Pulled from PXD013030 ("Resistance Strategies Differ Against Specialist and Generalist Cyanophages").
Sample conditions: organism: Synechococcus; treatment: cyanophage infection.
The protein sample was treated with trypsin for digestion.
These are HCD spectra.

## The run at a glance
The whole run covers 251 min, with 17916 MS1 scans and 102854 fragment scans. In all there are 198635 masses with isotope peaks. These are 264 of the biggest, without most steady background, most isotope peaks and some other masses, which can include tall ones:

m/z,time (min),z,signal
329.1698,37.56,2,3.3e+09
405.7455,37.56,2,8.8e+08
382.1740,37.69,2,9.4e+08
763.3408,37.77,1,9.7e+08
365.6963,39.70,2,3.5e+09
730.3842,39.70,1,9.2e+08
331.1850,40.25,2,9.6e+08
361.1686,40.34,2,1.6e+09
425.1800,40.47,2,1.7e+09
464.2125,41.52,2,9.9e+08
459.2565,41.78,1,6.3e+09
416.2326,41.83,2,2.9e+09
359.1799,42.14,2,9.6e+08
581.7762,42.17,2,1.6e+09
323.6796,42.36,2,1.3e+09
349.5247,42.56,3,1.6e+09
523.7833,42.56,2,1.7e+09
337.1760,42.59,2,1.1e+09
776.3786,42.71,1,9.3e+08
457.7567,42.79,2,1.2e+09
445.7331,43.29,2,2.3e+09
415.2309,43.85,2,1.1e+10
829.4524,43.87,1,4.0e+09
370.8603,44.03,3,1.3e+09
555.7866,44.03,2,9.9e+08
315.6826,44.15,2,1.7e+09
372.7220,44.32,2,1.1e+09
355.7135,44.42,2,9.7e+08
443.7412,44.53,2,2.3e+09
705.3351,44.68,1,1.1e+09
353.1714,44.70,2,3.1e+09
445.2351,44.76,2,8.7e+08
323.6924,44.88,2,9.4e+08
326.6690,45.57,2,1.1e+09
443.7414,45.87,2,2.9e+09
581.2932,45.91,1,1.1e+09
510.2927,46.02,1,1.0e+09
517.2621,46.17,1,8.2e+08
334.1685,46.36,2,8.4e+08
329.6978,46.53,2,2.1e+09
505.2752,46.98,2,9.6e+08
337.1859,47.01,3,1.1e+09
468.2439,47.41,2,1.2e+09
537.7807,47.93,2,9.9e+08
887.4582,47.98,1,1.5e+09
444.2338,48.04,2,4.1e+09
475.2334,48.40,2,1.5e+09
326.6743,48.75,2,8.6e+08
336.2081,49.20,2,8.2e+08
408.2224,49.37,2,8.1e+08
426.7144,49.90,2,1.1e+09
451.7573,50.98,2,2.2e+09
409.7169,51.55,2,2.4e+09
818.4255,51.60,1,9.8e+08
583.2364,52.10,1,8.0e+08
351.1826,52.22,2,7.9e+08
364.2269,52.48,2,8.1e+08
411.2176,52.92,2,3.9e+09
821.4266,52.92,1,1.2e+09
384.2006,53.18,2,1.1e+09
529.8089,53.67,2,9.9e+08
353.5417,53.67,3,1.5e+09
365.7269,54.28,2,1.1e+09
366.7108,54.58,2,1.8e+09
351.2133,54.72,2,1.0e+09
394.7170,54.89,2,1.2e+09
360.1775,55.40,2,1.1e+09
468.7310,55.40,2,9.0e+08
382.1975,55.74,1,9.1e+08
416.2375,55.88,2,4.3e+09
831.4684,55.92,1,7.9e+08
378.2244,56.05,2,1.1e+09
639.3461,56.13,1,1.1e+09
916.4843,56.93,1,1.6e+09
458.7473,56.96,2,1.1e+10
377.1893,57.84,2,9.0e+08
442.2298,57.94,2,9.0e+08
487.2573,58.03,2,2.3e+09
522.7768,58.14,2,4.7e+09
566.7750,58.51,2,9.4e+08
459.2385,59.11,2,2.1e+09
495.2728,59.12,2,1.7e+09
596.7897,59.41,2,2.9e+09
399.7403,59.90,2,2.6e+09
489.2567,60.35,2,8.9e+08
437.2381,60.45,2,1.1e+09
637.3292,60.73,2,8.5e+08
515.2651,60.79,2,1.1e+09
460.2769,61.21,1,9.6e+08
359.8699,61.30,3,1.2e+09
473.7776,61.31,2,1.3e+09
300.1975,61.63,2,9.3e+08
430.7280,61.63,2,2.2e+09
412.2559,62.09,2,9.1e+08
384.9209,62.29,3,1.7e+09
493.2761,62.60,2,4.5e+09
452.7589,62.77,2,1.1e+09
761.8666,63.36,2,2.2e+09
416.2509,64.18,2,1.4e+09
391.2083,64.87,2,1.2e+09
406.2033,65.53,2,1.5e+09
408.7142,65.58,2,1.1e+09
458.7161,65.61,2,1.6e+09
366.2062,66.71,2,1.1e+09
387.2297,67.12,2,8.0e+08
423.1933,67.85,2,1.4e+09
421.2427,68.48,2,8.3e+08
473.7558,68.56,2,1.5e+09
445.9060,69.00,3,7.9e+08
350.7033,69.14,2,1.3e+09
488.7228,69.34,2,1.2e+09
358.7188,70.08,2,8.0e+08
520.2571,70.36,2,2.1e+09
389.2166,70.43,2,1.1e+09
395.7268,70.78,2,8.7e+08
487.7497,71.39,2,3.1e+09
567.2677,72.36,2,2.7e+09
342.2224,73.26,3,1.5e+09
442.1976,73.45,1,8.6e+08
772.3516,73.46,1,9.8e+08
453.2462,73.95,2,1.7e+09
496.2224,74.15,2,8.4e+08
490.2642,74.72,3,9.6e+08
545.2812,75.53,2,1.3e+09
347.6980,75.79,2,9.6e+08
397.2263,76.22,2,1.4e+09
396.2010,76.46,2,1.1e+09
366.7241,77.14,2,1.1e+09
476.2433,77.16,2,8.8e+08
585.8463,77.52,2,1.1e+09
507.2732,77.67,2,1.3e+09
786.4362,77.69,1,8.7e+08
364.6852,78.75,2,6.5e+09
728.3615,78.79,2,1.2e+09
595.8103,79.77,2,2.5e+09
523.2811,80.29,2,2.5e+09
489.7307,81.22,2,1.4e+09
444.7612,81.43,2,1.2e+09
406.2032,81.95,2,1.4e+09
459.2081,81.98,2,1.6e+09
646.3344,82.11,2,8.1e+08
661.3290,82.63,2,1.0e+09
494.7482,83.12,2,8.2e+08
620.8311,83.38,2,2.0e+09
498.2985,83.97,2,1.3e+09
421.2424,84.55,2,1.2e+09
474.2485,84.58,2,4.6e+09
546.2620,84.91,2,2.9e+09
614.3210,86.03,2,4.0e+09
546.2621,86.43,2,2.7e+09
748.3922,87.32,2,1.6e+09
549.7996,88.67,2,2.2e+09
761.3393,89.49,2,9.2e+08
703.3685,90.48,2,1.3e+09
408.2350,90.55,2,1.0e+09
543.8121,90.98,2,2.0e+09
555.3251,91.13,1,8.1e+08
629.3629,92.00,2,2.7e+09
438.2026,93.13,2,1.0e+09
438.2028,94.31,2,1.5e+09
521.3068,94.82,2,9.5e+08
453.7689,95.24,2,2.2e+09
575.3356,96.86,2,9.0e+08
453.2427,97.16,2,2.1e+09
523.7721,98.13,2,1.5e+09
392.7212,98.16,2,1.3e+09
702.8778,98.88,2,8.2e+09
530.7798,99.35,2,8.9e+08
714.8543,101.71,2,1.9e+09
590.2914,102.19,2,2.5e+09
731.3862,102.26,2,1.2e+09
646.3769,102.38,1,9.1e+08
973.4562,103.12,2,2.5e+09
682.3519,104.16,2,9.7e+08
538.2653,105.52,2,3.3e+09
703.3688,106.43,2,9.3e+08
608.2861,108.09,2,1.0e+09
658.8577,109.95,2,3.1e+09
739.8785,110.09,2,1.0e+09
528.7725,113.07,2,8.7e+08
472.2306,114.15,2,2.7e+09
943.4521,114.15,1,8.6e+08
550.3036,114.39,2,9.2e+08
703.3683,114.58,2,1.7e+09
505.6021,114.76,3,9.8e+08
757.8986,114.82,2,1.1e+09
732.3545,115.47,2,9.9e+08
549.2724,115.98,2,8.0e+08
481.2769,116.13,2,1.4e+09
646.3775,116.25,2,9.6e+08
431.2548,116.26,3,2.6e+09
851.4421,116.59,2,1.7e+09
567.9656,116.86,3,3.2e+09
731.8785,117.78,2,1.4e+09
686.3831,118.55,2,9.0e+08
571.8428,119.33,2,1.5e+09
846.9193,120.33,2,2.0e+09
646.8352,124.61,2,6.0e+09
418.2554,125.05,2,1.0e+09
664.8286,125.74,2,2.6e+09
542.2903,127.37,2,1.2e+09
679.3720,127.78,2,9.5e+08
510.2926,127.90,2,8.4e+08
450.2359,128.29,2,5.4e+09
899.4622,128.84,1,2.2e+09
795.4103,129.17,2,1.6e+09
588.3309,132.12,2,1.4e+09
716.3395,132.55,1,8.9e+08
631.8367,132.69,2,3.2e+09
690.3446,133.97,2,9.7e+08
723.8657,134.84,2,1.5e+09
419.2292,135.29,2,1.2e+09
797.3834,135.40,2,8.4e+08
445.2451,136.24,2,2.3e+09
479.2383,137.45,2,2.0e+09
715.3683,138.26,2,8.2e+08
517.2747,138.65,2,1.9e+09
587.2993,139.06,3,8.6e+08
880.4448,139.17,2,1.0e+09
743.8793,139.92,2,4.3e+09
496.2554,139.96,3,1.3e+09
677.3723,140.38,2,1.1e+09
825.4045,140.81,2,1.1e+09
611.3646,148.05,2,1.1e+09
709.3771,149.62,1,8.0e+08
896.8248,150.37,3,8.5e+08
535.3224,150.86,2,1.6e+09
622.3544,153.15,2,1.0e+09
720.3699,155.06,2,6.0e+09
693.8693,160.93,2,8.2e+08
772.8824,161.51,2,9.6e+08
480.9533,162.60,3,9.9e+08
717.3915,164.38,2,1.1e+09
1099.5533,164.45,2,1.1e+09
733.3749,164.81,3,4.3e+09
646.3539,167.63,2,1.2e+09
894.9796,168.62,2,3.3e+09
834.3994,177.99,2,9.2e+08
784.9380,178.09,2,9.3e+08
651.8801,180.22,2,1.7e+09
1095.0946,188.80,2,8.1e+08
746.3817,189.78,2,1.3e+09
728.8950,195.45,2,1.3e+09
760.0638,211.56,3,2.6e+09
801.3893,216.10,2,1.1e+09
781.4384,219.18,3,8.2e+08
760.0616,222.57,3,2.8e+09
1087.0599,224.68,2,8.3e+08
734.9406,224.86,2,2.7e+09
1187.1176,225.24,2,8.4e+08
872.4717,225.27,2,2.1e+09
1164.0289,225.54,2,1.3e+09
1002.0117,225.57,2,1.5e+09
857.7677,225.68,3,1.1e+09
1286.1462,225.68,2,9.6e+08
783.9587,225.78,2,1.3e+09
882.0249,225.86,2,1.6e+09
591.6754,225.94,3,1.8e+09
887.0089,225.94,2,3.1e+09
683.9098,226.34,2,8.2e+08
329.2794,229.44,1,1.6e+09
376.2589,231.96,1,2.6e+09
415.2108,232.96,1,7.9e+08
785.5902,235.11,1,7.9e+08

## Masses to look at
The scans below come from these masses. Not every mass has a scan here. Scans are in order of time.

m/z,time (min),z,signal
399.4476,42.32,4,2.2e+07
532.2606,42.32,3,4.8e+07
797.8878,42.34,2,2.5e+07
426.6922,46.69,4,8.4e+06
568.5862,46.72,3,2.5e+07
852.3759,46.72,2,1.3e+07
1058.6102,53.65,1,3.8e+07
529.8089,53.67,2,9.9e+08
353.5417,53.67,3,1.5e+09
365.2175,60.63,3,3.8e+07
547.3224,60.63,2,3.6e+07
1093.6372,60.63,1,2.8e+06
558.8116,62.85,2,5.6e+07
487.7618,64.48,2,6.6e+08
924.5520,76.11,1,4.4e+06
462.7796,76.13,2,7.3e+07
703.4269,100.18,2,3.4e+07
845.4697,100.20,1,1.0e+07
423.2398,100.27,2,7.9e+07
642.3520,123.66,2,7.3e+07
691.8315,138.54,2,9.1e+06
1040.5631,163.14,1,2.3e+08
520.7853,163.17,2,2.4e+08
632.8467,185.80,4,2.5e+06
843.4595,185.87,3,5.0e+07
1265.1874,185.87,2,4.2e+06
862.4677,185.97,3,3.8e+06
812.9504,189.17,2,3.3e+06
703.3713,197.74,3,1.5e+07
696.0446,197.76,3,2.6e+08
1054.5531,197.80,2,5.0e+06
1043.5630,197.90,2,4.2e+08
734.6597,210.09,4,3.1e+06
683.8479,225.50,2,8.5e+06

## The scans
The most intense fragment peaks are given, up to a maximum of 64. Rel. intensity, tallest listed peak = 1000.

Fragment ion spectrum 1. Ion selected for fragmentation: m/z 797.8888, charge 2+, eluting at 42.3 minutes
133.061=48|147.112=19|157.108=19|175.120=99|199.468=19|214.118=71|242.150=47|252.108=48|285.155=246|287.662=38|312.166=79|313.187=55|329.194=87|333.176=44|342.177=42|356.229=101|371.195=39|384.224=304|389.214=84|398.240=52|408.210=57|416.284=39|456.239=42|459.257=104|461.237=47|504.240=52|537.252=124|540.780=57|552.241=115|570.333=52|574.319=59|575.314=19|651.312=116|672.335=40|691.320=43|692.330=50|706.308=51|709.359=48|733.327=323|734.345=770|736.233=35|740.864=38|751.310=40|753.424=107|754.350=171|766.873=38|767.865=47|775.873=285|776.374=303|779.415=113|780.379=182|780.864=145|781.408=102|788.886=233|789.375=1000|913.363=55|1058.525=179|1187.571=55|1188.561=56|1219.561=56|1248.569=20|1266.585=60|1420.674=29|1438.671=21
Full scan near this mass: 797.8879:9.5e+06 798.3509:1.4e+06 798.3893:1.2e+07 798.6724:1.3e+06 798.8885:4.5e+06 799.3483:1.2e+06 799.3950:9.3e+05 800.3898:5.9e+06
Marked peaks:
y1-H2O 157.108
y1 175.120
b2 252.108
y3-NH3 312.166
y3 329.194
b3 408.210
b10++ 504.240
b4 537.252
y14++ 672.335
b6 691.320
y15++ 740.864
parent-H2O++ 788.886
parent-NH3++ 789.375
y12 1058.525
y13 1187.571
b13-H2O 1248.569
b13 1266.585
b15 1420.674
Ranked matches:
* NHREPGSTGAGTTPGR (confident)

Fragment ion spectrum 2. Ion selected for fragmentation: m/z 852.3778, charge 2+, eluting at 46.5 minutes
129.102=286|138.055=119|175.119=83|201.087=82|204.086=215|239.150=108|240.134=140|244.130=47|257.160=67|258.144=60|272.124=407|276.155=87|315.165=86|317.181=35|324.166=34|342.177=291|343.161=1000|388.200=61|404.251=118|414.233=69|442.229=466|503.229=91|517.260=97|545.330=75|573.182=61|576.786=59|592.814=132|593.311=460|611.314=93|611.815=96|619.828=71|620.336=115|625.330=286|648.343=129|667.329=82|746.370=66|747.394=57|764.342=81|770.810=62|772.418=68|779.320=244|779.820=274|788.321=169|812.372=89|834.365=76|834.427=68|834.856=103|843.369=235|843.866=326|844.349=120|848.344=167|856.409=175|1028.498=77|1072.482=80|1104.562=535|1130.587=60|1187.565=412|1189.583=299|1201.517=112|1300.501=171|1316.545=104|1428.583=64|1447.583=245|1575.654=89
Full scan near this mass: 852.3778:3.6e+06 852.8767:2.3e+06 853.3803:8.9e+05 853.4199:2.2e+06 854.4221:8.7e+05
Marked peaks:
y1-H2O 129.102
b2-H2O 239.150
b2-NH3 240.134
b2 257.160
y2-H2O 258.144
y2 276.155
b3 388.200
y3 404.251
b4 503.229
b13-NH3++ 770.810
b13++ 779.320
y13-NH3++ 779.820
y13++ 788.321
parent-H2O++ 843.369
parent-NH3++ 843.866
b7 848.344
y7 856.409
y9 1072.482
y10 1201.517
b11 1300.501
y11 1316.545
b12 1428.583
y12 1447.583
y13 1575.654
Ranked matches:
* KQMDETDSSYDKEK (confident)

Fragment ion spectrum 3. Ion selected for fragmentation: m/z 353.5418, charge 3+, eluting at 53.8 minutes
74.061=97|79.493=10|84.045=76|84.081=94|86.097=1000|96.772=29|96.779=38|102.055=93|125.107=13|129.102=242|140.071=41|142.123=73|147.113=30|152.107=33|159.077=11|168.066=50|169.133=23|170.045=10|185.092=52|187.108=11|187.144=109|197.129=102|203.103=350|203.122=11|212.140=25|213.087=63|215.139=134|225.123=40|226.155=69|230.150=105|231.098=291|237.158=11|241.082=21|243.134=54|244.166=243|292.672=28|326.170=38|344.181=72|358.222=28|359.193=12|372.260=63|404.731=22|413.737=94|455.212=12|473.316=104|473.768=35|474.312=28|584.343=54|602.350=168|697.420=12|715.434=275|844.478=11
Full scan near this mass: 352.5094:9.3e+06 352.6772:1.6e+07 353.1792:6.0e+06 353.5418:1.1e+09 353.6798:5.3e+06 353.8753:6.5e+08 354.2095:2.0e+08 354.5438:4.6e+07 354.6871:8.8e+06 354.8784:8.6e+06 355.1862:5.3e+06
Marked peaks:
y1++ 74.061
Imm-E-H2O 84.045
Imm-K-NH3 84.081
Imm-L/I 86.097
Imm-E 102.055
y1-H2O 129.102
y1 147.113
a2 187.144
b2-H2O 197.129
int. TE-CO 203.103
int. TK-H2O 212.140
int. TE-H2O 213.087
b2 215.139
int. EL-H2O 225.123
y2-H2O 226.155
int. TK 230.150
int. TE 231.098
y4++ 237.158
int. EL 243.134
y2 244.166
y5-H2O++ 292.672
b3-H2O 326.170
b3 344.181
y6++ 358.222
int. ETK 359.193
y3 372.260
y7-H2O++ 413.737
y5-H2O 584.343
y5 602.350
y6-H2O 697.420
y6 715.434
y7 844.478
Ranked matches:
* LTELETKPK (confident)

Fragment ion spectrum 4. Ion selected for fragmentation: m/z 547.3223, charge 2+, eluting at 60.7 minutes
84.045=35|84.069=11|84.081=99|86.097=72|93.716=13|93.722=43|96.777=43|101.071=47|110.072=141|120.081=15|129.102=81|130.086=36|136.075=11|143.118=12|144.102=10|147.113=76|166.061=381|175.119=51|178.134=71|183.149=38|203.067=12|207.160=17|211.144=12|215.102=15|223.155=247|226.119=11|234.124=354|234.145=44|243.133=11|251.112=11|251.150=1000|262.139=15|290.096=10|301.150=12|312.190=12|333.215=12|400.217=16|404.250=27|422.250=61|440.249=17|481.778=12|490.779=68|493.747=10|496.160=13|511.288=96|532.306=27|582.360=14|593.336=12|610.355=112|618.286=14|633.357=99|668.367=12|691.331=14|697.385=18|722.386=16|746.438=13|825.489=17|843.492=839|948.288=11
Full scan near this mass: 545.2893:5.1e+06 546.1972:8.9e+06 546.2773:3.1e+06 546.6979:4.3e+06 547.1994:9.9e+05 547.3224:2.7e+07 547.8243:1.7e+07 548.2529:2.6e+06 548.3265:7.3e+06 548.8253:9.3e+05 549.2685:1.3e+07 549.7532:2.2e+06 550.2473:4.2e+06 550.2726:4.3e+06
Marked peaks:
Imm-Q-NH3 84.045
Imm-K-NH3 84.081
Imm-L/I 86.097
Imm-Q 101.071
Imm-H 110.072
y1-H2O 129.102
y1-NH3 130.086
y1 147.113
int. PI-CO 183.149
int. PI 211.144
a2 223.155
y2 234.145
b2 251.150
int. TQA 301.150
int. PIT 312.190
y3 333.215
int. TQAV 400.217
y4 404.250
y8++ 422.250
int. PITQ 440.249
y9-H2O++ 481.778
y9++ 490.779
int. PITQA 511.288
y5 532.306
int. PITQAV 610.355
y6 633.357
y7 746.438
y8-H2O 825.489
y8 843.492
Ranked matches:
* LHPITQAVSK (confident)

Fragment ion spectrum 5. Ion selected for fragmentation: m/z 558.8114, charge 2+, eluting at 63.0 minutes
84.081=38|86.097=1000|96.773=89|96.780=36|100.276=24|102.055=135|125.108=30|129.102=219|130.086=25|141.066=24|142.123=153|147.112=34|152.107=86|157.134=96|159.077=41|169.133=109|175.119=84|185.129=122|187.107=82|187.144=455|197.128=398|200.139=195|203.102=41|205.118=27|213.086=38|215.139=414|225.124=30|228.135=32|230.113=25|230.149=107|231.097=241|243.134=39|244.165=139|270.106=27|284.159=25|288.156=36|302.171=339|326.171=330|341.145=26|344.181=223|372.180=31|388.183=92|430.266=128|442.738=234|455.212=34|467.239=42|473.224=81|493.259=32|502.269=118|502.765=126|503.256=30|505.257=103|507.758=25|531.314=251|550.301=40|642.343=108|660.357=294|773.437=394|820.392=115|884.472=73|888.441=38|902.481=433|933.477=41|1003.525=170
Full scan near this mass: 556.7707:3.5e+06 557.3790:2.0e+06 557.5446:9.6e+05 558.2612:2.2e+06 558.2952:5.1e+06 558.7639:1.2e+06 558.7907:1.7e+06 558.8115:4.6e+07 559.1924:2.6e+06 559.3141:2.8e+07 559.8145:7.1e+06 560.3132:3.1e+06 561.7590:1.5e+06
Against scan 3, this peptide measures about 58.00 Da heavier. Shared peaks include that scan's b2, b3, y1 and y2. Shifted by that mass: that scan's y3 to 430.266, y5 to 660.357, y6 to 773.437, y7 to 902.481.
Marked peaks:
Imm-K-NH3 84.081
Imm-L/I 86.097
Imm-E 102.055
y1-H2O 129.102
y1-NH3 130.086
y1 147.112
a2 187.144
b2-H2O 197.128
int. TE-CO 203.102
int. TE-H2O 213.086
b2 215.139
int. EL-H2O 225.124
int. TE 231.097
int. EL 243.134
y2 244.165
int. K(+58.01)P 284.159
int. TK(+58.01) 288.156
b3-H2O 326.171
b3 344.181
y3 430.266
y7-H2O++ 442.738
int. TELE 473.224
y8-H2O++ 493.259
y8++ 502.269
y4 531.314
parent-NH3++ 550.301
y5-H2O 642.343
y5 660.357
y6 773.437
y7-H2O 884.472
y7 902.481
y8 1003.525
Ranked matches:
* LTELETK(+58.01)PK (tentative)
* LTELETKPK(+58.01) (doubtful)

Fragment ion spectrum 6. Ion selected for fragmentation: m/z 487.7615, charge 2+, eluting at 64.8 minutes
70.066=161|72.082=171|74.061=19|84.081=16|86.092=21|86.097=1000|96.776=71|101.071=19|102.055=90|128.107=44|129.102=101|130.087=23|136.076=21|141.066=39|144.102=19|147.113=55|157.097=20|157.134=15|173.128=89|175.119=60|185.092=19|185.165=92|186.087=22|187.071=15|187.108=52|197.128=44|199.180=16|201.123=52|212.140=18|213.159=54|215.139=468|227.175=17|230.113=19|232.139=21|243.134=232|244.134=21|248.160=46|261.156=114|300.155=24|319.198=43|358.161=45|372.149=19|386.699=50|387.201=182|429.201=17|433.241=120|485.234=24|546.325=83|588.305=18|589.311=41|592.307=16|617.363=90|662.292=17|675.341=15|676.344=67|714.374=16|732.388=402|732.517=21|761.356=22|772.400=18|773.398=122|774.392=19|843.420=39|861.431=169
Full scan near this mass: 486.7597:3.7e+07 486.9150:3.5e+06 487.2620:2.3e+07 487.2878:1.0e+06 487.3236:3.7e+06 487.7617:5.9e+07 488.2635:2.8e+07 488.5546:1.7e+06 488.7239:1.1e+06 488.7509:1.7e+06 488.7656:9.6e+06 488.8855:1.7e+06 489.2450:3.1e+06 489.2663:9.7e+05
Marked peaks:
Imm-T 74.061
Imm-K-NH3 84.081
Imm-L/I 86.097
Imm-E 102.055
y1-H2O 129.102
y1-NH3 130.087
y1 147.113
int. NA 186.087
int. DA 187.071
a2 215.139
b2 243.134
y2 248.160
int. DAI 300.155
y3 319.198
b3 358.161
b4 429.201
y4 433.241
y5 546.325
y6 617.363
y7-H2O 714.374
y7 732.388
y8-H2O 843.420
y8 861.431
Ranked matches:
* LEDAINATK (leaning)
* IEDALNATK (doubtful)

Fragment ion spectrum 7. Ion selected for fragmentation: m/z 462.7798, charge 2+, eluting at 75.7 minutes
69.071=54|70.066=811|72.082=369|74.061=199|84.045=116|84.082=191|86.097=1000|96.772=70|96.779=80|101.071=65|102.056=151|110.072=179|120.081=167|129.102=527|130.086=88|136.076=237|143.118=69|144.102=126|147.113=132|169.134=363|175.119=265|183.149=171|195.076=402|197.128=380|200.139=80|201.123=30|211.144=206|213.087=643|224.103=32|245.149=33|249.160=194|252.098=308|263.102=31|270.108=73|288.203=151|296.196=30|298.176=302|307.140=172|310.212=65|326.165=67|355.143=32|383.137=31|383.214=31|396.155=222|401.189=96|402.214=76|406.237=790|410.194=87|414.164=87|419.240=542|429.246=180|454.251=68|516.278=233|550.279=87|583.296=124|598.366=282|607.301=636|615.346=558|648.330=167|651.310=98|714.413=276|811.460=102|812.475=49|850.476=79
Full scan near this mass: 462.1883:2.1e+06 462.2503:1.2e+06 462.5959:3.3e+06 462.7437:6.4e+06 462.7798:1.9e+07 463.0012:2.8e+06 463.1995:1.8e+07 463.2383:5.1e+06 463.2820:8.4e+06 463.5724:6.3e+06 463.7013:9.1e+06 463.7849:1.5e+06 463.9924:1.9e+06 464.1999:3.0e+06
Marked peaks:
Imm-P 70.066
Imm-V 72.082
Imm-K-NH3 84.082
Imm-L/I 86.097
y1-H2O 129.102
y1-NH3 130.086
y1 147.113
a2 183.149
y2-H2O 200.139
y2-NH3 201.123
b2 211.144
int. PVV 296.196
b3 310.212
y8++ 406.237
y4 429.246
y5 516.278
y6 615.346
y7 714.413
y8 811.460
Ranked matches:
* LPVVSPNAK (confident)

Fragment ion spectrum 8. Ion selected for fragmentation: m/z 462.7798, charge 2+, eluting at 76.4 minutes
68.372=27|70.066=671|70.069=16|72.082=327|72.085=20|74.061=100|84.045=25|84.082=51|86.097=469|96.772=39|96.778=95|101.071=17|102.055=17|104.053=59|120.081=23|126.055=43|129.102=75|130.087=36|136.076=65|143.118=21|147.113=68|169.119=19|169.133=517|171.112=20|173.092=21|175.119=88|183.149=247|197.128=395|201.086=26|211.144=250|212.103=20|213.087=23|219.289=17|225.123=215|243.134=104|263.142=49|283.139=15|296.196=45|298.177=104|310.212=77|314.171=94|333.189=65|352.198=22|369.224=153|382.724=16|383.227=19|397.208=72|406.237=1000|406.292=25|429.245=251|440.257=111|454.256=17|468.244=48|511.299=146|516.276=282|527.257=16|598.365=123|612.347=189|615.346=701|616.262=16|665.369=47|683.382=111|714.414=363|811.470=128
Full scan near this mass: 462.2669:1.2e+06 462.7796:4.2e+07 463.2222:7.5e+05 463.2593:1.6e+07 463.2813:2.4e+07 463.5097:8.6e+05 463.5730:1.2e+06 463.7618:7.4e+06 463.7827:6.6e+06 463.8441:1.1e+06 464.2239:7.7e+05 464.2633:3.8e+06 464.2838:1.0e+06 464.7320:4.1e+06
The same precursor as scan 7. Recurring here: that scan's b3, y1, y4, y5, y6, y7, y8 and y8++.
Marked peaks:
Imm-P 70.066
Imm-V 72.082
Imm-K-NH3 84.082
Imm-L/I 86.097
y1-H2O 129.102
y1-NH3 130.087
y1 147.113
int. PV-CO 169.133
a2 183.149
int. PV 197.128
b2 211.144
int. PN 212.103
int. PNA 283.139
int. PVV 296.196
b3 310.212
int. PVVS 383.227
y8++ 406.237
y4 429.245
y5 516.276
y6 615.346
y7 714.414
y8 811.470
Ranked matches:
* LPVVSPNAK (confident)

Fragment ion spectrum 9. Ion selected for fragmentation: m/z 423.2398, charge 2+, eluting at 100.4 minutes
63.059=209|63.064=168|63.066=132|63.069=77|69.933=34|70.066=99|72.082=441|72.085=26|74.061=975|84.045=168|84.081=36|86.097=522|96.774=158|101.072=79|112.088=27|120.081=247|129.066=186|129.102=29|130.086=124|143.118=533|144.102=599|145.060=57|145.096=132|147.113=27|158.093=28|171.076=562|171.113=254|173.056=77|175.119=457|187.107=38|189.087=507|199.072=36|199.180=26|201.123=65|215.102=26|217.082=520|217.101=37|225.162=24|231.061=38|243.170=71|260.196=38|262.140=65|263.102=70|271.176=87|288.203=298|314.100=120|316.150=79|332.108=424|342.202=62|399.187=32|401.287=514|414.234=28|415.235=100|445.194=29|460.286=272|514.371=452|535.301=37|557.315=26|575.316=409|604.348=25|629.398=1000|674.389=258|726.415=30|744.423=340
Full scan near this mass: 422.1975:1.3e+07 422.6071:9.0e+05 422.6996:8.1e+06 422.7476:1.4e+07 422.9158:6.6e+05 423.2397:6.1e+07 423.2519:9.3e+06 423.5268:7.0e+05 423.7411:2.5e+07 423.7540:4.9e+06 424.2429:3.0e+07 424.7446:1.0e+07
Marked peaks:
Imm-E-H2O 84.045
Imm-L/I 86.097
Imm-R-NH3 112.088
y1-NH3 158.093
y1 175.119
a2 189.087
b2-H2O 199.072
b2 217.082
y2-NH3 271.176
y2 288.203
b3-H2O 314.100
b3 332.108
int. DLL 342.202
y3 401.287
parent-H2O++ 414.234
b4 445.194
y4 514.371
y5 629.398
Ranked matches:
* SEDLLLR (confident)

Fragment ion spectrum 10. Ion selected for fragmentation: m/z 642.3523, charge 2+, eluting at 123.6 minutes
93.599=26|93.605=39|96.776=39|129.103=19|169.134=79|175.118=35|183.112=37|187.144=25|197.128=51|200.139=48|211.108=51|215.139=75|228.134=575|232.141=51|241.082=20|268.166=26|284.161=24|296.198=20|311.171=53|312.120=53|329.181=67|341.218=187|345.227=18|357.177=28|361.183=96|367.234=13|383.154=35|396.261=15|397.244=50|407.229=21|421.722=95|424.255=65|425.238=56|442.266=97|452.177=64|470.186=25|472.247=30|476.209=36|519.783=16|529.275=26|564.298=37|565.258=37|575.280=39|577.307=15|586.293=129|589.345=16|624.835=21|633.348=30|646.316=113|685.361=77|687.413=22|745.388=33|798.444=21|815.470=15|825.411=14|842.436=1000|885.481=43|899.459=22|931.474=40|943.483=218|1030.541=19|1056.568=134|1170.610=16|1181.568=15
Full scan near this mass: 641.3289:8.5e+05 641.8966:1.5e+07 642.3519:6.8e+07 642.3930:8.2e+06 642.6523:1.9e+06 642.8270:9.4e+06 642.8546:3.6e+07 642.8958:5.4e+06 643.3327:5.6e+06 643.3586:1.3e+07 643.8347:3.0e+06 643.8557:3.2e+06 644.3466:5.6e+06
Marked peaks:
int. PV-CO 169.134
y1 175.118
int. LT-CO 187.144
int. PV 197.128
a2 200.139
b2-NH3 211.108
int. LT 215.139
b2 228.134
y2 232.141
int. PVA 268.166
int. NLT-H2O 311.171
int. NLT 329.181
b3 341.218
y3 361.183
int. PVAV 367.234
y8++ 421.722
b4-H2O 424.255
b4-NH3 425.238
b4 442.266
y9++ 472.247
y4 476.209
y10-H2O++ 519.783
y5 575.280
parent-H2O++ 633.348
y6 646.316
y7 745.388
y8-NH3 825.411
y8 842.436
y9 943.483
y10 1056.568
y11 1170.610
Ranked matches:
* INLTPVAVDEGR (confident)

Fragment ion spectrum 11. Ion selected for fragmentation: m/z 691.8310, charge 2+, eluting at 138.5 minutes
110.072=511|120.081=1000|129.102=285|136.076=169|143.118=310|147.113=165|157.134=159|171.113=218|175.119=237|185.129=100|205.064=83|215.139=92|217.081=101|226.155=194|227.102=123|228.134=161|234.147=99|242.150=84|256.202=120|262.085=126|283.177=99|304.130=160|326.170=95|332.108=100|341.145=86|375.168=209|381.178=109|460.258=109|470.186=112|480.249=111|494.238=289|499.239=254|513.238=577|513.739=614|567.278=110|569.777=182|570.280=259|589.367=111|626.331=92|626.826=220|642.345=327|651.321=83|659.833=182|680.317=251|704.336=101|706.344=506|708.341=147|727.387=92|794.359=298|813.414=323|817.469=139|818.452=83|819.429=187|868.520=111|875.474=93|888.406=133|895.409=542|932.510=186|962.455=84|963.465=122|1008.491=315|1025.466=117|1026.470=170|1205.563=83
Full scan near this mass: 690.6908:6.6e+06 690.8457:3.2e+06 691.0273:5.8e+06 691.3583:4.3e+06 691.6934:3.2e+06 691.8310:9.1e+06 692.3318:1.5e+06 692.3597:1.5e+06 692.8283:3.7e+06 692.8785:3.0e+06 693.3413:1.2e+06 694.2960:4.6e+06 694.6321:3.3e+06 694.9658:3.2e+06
Marked peaks:
a2 143.118
b2 171.113
y1 175.119
b3 228.134
int. GGM(+15.99) 262.085
b4 375.168
y4 494.238
parent-CH4SO++ 659.833
y5 680.317
y6 794.359
y7 895.409
y8 1008.491
y11-CH4SO 1205.563
Ranked matches:
* LGGM(+15.99)LTNWSTMR (confident)

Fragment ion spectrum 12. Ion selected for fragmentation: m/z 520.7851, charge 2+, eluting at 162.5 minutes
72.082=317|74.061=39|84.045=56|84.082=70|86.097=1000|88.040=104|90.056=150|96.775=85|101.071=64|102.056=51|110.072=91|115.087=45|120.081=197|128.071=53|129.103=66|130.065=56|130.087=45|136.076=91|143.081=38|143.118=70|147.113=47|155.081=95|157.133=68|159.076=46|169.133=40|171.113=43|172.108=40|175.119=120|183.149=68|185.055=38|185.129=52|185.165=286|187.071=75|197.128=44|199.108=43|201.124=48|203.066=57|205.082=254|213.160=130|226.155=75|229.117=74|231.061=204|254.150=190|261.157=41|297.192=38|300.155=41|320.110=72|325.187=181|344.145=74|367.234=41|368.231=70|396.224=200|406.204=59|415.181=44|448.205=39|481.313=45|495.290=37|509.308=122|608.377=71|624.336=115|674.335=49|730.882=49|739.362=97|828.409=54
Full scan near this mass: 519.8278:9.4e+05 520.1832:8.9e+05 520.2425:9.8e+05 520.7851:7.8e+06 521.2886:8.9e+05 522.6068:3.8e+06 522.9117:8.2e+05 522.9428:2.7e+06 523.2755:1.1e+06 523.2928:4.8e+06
Marked peaks:
Imm-V 72.082
Imm-L/I 86.097
Imm-D 88.040
y1 90.056
a2 185.165
y2-H2O 187.071
y2 205.082
b2 213.160
int. PGV 254.150
int. ALD 300.155
y3 320.110
int. PGVA 325.187
int. LDD 344.145
b4 367.234
int. PGVAA 396.224
y4-H2O 415.181
int. PGVAAL 509.308
b7 608.377
y7 674.335
y9 828.409
Ranked matches:
* VLPGVAALDDA (confident)

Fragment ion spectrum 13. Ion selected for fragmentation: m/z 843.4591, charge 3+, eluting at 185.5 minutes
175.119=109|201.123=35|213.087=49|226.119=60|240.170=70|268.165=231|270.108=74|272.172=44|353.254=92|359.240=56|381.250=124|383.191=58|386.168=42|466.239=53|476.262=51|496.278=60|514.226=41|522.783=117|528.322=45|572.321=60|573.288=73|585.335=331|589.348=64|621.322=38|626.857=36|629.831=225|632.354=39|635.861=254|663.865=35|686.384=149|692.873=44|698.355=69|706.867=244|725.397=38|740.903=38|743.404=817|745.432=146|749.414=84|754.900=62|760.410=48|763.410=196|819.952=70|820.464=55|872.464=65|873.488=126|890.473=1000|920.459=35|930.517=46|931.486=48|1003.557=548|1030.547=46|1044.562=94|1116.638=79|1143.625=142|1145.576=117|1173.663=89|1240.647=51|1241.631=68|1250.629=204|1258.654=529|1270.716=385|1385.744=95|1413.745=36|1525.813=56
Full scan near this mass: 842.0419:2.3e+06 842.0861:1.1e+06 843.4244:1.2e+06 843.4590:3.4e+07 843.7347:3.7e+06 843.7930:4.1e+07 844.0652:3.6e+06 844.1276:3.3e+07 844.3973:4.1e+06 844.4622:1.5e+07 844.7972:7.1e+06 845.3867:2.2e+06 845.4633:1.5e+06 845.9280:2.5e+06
Marked peaks:
y1 175.119
int. DP 213.087
int. PQ 226.119
int. PGL 268.165
int. DPG 270.108
y3 359.240
int. PGLL 381.250
int. DPGL 383.191
int. GNVD 386.168
b4 476.262
b10++ 522.783
int. PGLLF 528.322
b11++ 572.321
y5 585.335
b5 589.348
b12-NH3++ 621.322
y12-H2O++ 626.857
b12++ 629.831
int. PQHLGV 632.354
y12++ 635.861
y6 686.384
b14-NH3++ 698.355
b14++ 706.867
y7-H2O 725.397
y7 743.404
b7 745.432
b15-NH3++ 754.900
b15++ 763.410
b16++ 819.952
y8-H2O 872.464
b8 873.488
y8 890.473
b9 930.517
y9 1003.557
b10 1044.562
y10 1116.638
b11 1143.625
y11 1173.663
b12-H2O 1240.647
b12-NH3 1241.631
b12 1258.654
y12 1270.716
y13 1385.744
b15 1525.813
Ranked matches:
* LPQHLGVQGNVDPGLLFGTPEAIR (confident)

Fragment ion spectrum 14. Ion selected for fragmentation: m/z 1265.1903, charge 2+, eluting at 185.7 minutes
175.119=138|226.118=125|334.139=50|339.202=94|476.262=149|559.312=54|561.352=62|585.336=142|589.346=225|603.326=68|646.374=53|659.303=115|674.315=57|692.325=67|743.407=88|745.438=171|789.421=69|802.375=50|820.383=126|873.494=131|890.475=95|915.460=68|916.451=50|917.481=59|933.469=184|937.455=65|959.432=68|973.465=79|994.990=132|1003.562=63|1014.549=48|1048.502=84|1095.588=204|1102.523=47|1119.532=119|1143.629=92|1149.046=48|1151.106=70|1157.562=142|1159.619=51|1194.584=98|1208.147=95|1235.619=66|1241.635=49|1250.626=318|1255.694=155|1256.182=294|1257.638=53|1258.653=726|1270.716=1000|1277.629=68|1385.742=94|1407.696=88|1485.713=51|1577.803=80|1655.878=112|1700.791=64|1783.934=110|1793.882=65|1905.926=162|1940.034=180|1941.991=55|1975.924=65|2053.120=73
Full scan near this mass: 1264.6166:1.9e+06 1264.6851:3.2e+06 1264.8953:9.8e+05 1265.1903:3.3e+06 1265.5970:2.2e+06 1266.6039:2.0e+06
Marked peaks:
y1 175.119
int. PQ 226.118
b3 339.202
b4 476.262
a5 561.352
y5 585.336
b5 589.346
b6 646.374
y7 743.407
b7 745.438
b8 873.494
y8 890.475
y9 1003.562
y21++ 1095.588
b11 1143.629
y22-NH3++ 1151.106
y22++ 1159.619
y23++ 1208.147
b12-NH3 1241.635
parent-NH3++ 1256.182
b12 1258.653
y12 1270.716
y13 1385.742
y16 1655.878
y17 1783.934
y19 1940.034
y20 2053.120
Ranked matches:
* LPQHLGVQGNVDPGLLFGTPEAIR with an M+1 precursor (confident)

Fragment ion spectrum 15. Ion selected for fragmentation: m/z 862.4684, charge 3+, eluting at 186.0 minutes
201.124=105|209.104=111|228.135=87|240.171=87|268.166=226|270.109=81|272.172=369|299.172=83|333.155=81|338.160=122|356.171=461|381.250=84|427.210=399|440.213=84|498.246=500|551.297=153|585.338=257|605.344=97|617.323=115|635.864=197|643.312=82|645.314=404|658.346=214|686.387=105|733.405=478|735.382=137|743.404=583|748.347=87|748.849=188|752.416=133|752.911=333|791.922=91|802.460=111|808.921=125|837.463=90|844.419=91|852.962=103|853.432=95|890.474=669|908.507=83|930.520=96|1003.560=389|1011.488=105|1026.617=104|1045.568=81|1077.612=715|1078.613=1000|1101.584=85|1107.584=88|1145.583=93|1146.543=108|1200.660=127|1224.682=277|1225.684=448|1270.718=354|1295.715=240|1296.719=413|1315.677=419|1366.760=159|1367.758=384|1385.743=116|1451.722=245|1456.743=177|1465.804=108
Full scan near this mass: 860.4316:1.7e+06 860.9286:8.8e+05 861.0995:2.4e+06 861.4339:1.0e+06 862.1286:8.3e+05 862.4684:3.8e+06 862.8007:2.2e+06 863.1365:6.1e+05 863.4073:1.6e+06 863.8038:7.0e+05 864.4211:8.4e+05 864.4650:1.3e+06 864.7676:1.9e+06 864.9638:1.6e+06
Marked peaks:
int. PGL 268.166
int. DPG 270.109
int. PGLL 381.250
b10++ 551.297
y5 585.338
y12++ 635.864
b12++ 658.346
y6 686.387
b14++ 735.382
y7 743.404
b15++ 791.922
b7 802.460
y8 890.474
b8 930.520
y9 1003.560
b10 1101.584
b11 1200.660
y12 1270.718
b12 1315.677
y13 1385.743
Ranked matches:
* LPQH(+57.02)LGVQGNVDPGLLFGTPEAIR (doubtful)
* (+57.02)-LPQHLGVQGNVDPGLLFGTPEAIR (doubtful)

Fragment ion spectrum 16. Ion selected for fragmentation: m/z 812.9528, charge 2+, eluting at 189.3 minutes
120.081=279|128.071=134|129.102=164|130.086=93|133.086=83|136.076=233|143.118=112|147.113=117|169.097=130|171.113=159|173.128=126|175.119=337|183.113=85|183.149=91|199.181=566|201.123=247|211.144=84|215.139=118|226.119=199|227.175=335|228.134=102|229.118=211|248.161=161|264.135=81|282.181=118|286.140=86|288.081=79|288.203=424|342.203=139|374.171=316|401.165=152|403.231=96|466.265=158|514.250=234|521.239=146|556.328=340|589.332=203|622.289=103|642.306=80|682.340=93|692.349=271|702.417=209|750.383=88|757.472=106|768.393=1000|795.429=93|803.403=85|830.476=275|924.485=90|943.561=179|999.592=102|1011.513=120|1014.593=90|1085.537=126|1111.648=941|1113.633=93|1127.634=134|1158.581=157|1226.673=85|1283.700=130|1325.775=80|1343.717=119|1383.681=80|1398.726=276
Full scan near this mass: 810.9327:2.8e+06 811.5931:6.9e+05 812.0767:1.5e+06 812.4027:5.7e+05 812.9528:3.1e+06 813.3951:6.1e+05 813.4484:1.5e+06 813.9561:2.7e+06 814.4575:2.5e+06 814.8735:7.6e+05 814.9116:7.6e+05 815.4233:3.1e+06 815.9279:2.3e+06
Marked peaks:
int. PA 169.097
int. LS-CO 173.128
y1 175.119
int. LS-H2O 183.113
a2 199.181
int. LS 201.123
b2 227.175
int. LD 229.118
int. PAL 282.181
int. LDG 286.140
int. DGD 288.081
y2 288.203
b3 342.203
int. LDGD 401.165
y3 403.231
b5 514.250
y10++ 556.328
y5 589.332
b7 682.340
y6 702.417
b8 795.429
y7 830.476
y8 943.561
y9 1014.593
y10 1111.648
y11 1226.673
y12 1283.700
y13 1398.726
Ranked matches:
* LLDGDPALQLSVDLR (confident)

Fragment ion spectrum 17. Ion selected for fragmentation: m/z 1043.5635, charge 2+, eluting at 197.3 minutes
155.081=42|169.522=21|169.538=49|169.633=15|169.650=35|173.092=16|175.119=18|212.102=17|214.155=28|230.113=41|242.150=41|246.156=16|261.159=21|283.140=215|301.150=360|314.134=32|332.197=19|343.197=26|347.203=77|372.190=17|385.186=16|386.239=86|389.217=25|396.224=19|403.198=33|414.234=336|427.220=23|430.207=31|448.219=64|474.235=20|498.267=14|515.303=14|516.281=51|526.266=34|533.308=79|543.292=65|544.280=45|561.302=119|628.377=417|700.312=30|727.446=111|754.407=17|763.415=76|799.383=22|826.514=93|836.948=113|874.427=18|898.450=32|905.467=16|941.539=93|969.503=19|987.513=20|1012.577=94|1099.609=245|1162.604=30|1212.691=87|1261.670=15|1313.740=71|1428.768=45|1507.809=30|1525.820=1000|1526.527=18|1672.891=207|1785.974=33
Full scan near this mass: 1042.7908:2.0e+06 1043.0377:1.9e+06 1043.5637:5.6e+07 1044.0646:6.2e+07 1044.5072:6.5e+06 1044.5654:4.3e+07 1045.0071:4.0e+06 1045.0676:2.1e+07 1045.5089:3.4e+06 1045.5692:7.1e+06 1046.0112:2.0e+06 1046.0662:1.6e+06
Marked peaks:
b2-H2O 155.081
b2 173.092
y1 175.119
int. TQ-H2O 212.102
int. QI-CO 214.155
int. TQ 230.113
int. QI 242.150
y2 246.156
int. IF 261.159
b3-H2O 283.140
b3 301.150
int. PDT 314.134
int. TQI 343.197
y3 347.203
a4 386.239
int. QIF 389.217
b4-H2O 396.224
b4 414.234
int. PDTL 427.220
a5 533.308
b5-H2O 543.292
b5-NH3 544.280
b5 561.302
y6 628.377
y7 727.446
y15-H2O++ 754.407
y15++ 763.415
y8 826.514
y16++ 836.948
b8 874.427
y9 941.539
b9-H2O 969.503
b9 987.513
y10 1012.577
y11 1099.609
y12 1212.691
y13 1313.740
y14 1428.768
y15-H2O 1507.809
y15 1525.820
y16 1672.891
y17 1785.974
Ranked matches:
* ATQIFPDTLSADVVPALTAR (confident)

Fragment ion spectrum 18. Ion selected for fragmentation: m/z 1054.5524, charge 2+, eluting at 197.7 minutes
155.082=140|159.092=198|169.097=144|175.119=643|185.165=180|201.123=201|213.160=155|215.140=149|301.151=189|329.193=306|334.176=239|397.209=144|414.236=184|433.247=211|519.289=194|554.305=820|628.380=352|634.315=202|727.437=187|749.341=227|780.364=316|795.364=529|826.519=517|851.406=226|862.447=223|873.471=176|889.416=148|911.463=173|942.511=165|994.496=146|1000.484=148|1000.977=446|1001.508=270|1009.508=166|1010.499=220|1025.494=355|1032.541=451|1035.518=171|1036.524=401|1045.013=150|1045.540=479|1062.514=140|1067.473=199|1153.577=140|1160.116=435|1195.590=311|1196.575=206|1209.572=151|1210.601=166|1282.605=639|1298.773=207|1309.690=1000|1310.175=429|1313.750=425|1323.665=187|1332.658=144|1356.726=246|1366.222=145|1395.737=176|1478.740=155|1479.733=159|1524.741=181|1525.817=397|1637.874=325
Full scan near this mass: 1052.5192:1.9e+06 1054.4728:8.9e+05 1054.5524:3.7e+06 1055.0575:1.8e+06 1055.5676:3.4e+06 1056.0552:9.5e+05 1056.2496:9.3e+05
Marked peaks:
b2-H2O 155.082
y1 175.119
b3 301.151
y3-H2O 329.193
b4-NH3 397.209
b4 414.236
y6 628.380
y7 727.437
b7 795.364
y8 826.519
b9 1009.508
parent-H2O++ 1045.540
b12 1282.605
y13 1313.750
Ranked matches:
* ATQIFPDTLSADVVPALTAR with a sodium ion in place of a proton (+21.982 Da) (unlocalised) (tentative)

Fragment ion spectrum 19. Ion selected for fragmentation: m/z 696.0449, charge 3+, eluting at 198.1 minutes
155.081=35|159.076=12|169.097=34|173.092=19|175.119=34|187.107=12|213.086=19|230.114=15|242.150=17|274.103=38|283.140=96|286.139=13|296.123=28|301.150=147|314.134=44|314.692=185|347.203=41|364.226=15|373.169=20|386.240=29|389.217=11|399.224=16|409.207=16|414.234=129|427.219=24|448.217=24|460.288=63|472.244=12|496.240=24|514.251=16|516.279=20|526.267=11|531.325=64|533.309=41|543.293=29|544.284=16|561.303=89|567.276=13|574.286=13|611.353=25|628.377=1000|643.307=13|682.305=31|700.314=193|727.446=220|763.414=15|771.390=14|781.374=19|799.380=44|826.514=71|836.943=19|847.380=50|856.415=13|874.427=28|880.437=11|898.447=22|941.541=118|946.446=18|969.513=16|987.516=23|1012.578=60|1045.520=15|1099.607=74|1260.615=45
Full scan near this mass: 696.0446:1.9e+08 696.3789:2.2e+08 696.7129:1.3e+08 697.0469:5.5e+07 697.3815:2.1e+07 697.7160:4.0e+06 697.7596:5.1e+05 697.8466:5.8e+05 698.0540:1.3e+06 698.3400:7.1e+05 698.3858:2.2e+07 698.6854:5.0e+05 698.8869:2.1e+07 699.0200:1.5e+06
The same neutral mass as scan 17, in a different charge state. Recurring here: scan 17's y6, y7, y8, y9, y10, y11, y15++ and y16++.
Marked peaks:
b2-H2O 155.081
int. SA 159.076
int. PA 169.097
b2 173.092
y1 175.119
int. PD 213.086
int. TQ 230.114
int. QI 242.150
int. SAD 274.103
b3-H2O 283.140
int. ADV 286.139
int. PDT-H2O 296.123
b3 301.150
int. PDT 314.134
y6++ 314.692
y3 347.203
y7++ 364.226
int. SADV 373.169
a4 386.240
int. QIF 389.217
b4 414.234
int. PDTL 427.219
y4 460.288
int. PDTLS 514.251
y5 531.325
a5 533.309
b5-H2O 543.293
b5 561.303
y6-NH3 611.353
y6 628.377
y7 727.446
y15++ 763.414
y8 826.514
y16++ 836.943
b8-H2O 856.415
b8 874.427
y9 941.541
b9 987.516
y10 1012.578
y11 1099.607
b12 1260.615
Ranked matches:
* ATQIFPDTLSADVVPALTAR (confident)

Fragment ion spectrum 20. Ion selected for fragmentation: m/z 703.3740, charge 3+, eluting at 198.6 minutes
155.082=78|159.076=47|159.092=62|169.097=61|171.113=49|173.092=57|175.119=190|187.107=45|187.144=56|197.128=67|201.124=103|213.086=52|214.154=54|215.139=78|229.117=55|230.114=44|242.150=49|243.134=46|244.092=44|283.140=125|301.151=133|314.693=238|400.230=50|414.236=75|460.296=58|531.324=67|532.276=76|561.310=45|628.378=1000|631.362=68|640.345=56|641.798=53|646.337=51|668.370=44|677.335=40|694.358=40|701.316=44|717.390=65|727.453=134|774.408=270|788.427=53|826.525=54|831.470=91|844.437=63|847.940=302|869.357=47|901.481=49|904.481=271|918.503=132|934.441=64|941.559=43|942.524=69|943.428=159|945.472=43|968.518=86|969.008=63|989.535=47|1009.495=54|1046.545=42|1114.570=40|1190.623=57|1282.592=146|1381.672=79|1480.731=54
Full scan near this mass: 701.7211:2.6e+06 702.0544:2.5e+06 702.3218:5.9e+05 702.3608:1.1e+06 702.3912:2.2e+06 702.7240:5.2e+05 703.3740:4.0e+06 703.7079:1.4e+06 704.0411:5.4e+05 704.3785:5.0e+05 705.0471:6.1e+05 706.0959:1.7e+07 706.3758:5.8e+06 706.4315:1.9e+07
Marked peaks: nothing assigned
Ranked matches: no confident match

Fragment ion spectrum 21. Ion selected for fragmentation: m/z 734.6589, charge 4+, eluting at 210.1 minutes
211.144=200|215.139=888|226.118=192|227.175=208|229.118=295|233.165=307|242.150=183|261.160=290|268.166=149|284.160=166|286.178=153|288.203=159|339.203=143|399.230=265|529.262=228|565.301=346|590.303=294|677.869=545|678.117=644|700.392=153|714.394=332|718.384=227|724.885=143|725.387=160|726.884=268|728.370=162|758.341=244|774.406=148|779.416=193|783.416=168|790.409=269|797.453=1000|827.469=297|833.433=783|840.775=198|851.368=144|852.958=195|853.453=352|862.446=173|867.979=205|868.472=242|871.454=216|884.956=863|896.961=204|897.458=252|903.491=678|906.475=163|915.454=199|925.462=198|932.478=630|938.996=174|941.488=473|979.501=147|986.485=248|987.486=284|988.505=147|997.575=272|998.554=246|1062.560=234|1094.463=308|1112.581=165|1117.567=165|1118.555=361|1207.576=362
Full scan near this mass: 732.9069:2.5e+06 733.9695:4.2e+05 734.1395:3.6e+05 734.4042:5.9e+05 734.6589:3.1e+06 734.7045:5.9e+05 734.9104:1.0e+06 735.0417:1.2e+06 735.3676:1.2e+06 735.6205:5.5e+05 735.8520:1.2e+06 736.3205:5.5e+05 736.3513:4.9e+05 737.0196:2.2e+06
Marked peaks:
b2 227.175
int. IGA 242.150
int. PIG 268.166
int. PIGA 339.203
y16+++ 590.303
y25++++ 677.869
y25++++ isotope 678.117
y7 790.409
y23+++ 833.433
y16-CH4SO++ 852.958
y16-CH4SO++ isotope 853.453
y16++ 884.956
y8 903.491
y17-H2O++ 932.478
y17++ 941.488
y19++ 1062.560
Ranked matches:
* IIPIGAFVEILPGKEGM(+15.99)IHISQLSEAR with an M+1 precursor (tentative)
* IIPIGAFVEILP(+15.99)GKEGMIHISQLSEAR with an M+1 precursor (doubtful)

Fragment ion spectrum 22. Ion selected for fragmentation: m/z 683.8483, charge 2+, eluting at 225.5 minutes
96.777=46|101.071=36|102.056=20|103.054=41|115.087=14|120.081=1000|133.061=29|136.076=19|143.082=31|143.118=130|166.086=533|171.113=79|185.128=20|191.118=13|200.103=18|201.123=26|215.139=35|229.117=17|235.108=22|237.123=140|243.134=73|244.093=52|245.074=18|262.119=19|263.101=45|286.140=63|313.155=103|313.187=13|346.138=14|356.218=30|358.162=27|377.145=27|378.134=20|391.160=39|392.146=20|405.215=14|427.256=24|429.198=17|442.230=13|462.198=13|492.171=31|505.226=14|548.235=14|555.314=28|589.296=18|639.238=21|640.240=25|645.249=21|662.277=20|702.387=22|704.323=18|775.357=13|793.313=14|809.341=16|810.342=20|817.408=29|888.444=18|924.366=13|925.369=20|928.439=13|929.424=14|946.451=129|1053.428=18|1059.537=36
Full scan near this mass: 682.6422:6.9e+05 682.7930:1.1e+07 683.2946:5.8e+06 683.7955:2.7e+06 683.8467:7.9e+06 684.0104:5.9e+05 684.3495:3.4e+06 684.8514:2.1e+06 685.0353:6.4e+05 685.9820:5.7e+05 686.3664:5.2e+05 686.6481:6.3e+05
Marked peaks:
Imm-Q 101.071
Imm-E 102.056
int. AA-CO 115.087
Imm-F 120.081
int. AA 143.082
y1 166.086
int. LA 185.128
int. AQ 200.103
a2 215.139
int. FD-CO 235.108
y2 237.123
b2 243.134
int. FD 263.101
int. LAQ 313.187
b3 356.218
int. DEL 358.162
int. QFD 391.160
int. FDE 392.146
b4 427.256
int. DELA 429.198
int. ELAQ 442.230
int. AQFD 462.198
int. FDEL 505.226
b5 555.314
b6 702.387
b7 817.408
b8-H2O 928.439
b8-NH3 929.424
b8 946.451
b9 1059.537
Ranked matches:
* LELAQFDELAAF (confident)

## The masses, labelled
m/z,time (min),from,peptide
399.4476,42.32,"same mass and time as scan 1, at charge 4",NHREPGSTGAGTTPGR
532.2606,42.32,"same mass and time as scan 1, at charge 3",NHREPGSTGAGTTPGR
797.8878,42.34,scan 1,NHREPGSTGAGTTPGR
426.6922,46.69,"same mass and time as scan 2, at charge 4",KQMDETDSSYDKEK
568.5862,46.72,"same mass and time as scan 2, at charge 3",KQMDETDSSYDKEK
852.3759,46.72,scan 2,KQMDETDSSYDKEK
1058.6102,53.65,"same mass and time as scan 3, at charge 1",LTELETKPK
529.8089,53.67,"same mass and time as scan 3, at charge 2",LTELETKPK
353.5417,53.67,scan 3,LTELETKPK
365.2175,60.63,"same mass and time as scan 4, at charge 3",LHPITQAVSK
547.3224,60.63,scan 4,LHPITQAVSK
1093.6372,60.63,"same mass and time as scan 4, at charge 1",LHPITQAVSK
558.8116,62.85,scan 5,LTELETK(+58.01)PK (uncertain)
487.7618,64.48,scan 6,LEDAINATK (I or L uncertain)
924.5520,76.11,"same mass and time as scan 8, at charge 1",LPVVSPNAK
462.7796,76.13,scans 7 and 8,LPVVSPNAK
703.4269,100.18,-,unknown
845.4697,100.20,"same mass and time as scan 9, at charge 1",SEDLLLR
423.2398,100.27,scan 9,SEDLLLR
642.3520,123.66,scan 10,INLTPVAVDEGR
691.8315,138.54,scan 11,LGGM(+15.99)LTNWSTMR
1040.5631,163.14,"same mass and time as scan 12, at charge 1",VLPGVAALDDA
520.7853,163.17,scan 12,VLPGVAALDDA
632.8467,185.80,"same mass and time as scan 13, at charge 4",LPQHLGVQGNVDPGLLFGTPEAIR
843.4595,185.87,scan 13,LPQHLGVQGNVDPGLLFGTPEAIR
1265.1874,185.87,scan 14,LPQHLGVQGNVDPGLLFGTPEAIR with an M+1 precursor
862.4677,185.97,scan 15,LPQH(+57.02)LGVQGNVDPGLLFGTPEAIR (only a guess)
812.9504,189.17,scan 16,LLDGDPALQLSVDLR
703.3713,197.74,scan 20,unknown
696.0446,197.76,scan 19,ATQIFPDTLSADVVPALTAR
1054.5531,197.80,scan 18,"ATQIFPDTLSADVVPALTAR and a sodium ion in place of a proton (+21.982 Da), position not fixed by the fragments (only a guess)"
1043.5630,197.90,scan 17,ATQIFPDTLSADVVPALTAR
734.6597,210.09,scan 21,IIPIGAFVEILPGKEGM(+15.99)IHISQLSEAR with an M+1 precursor (only a guess)
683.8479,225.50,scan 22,LELAQFDELAAF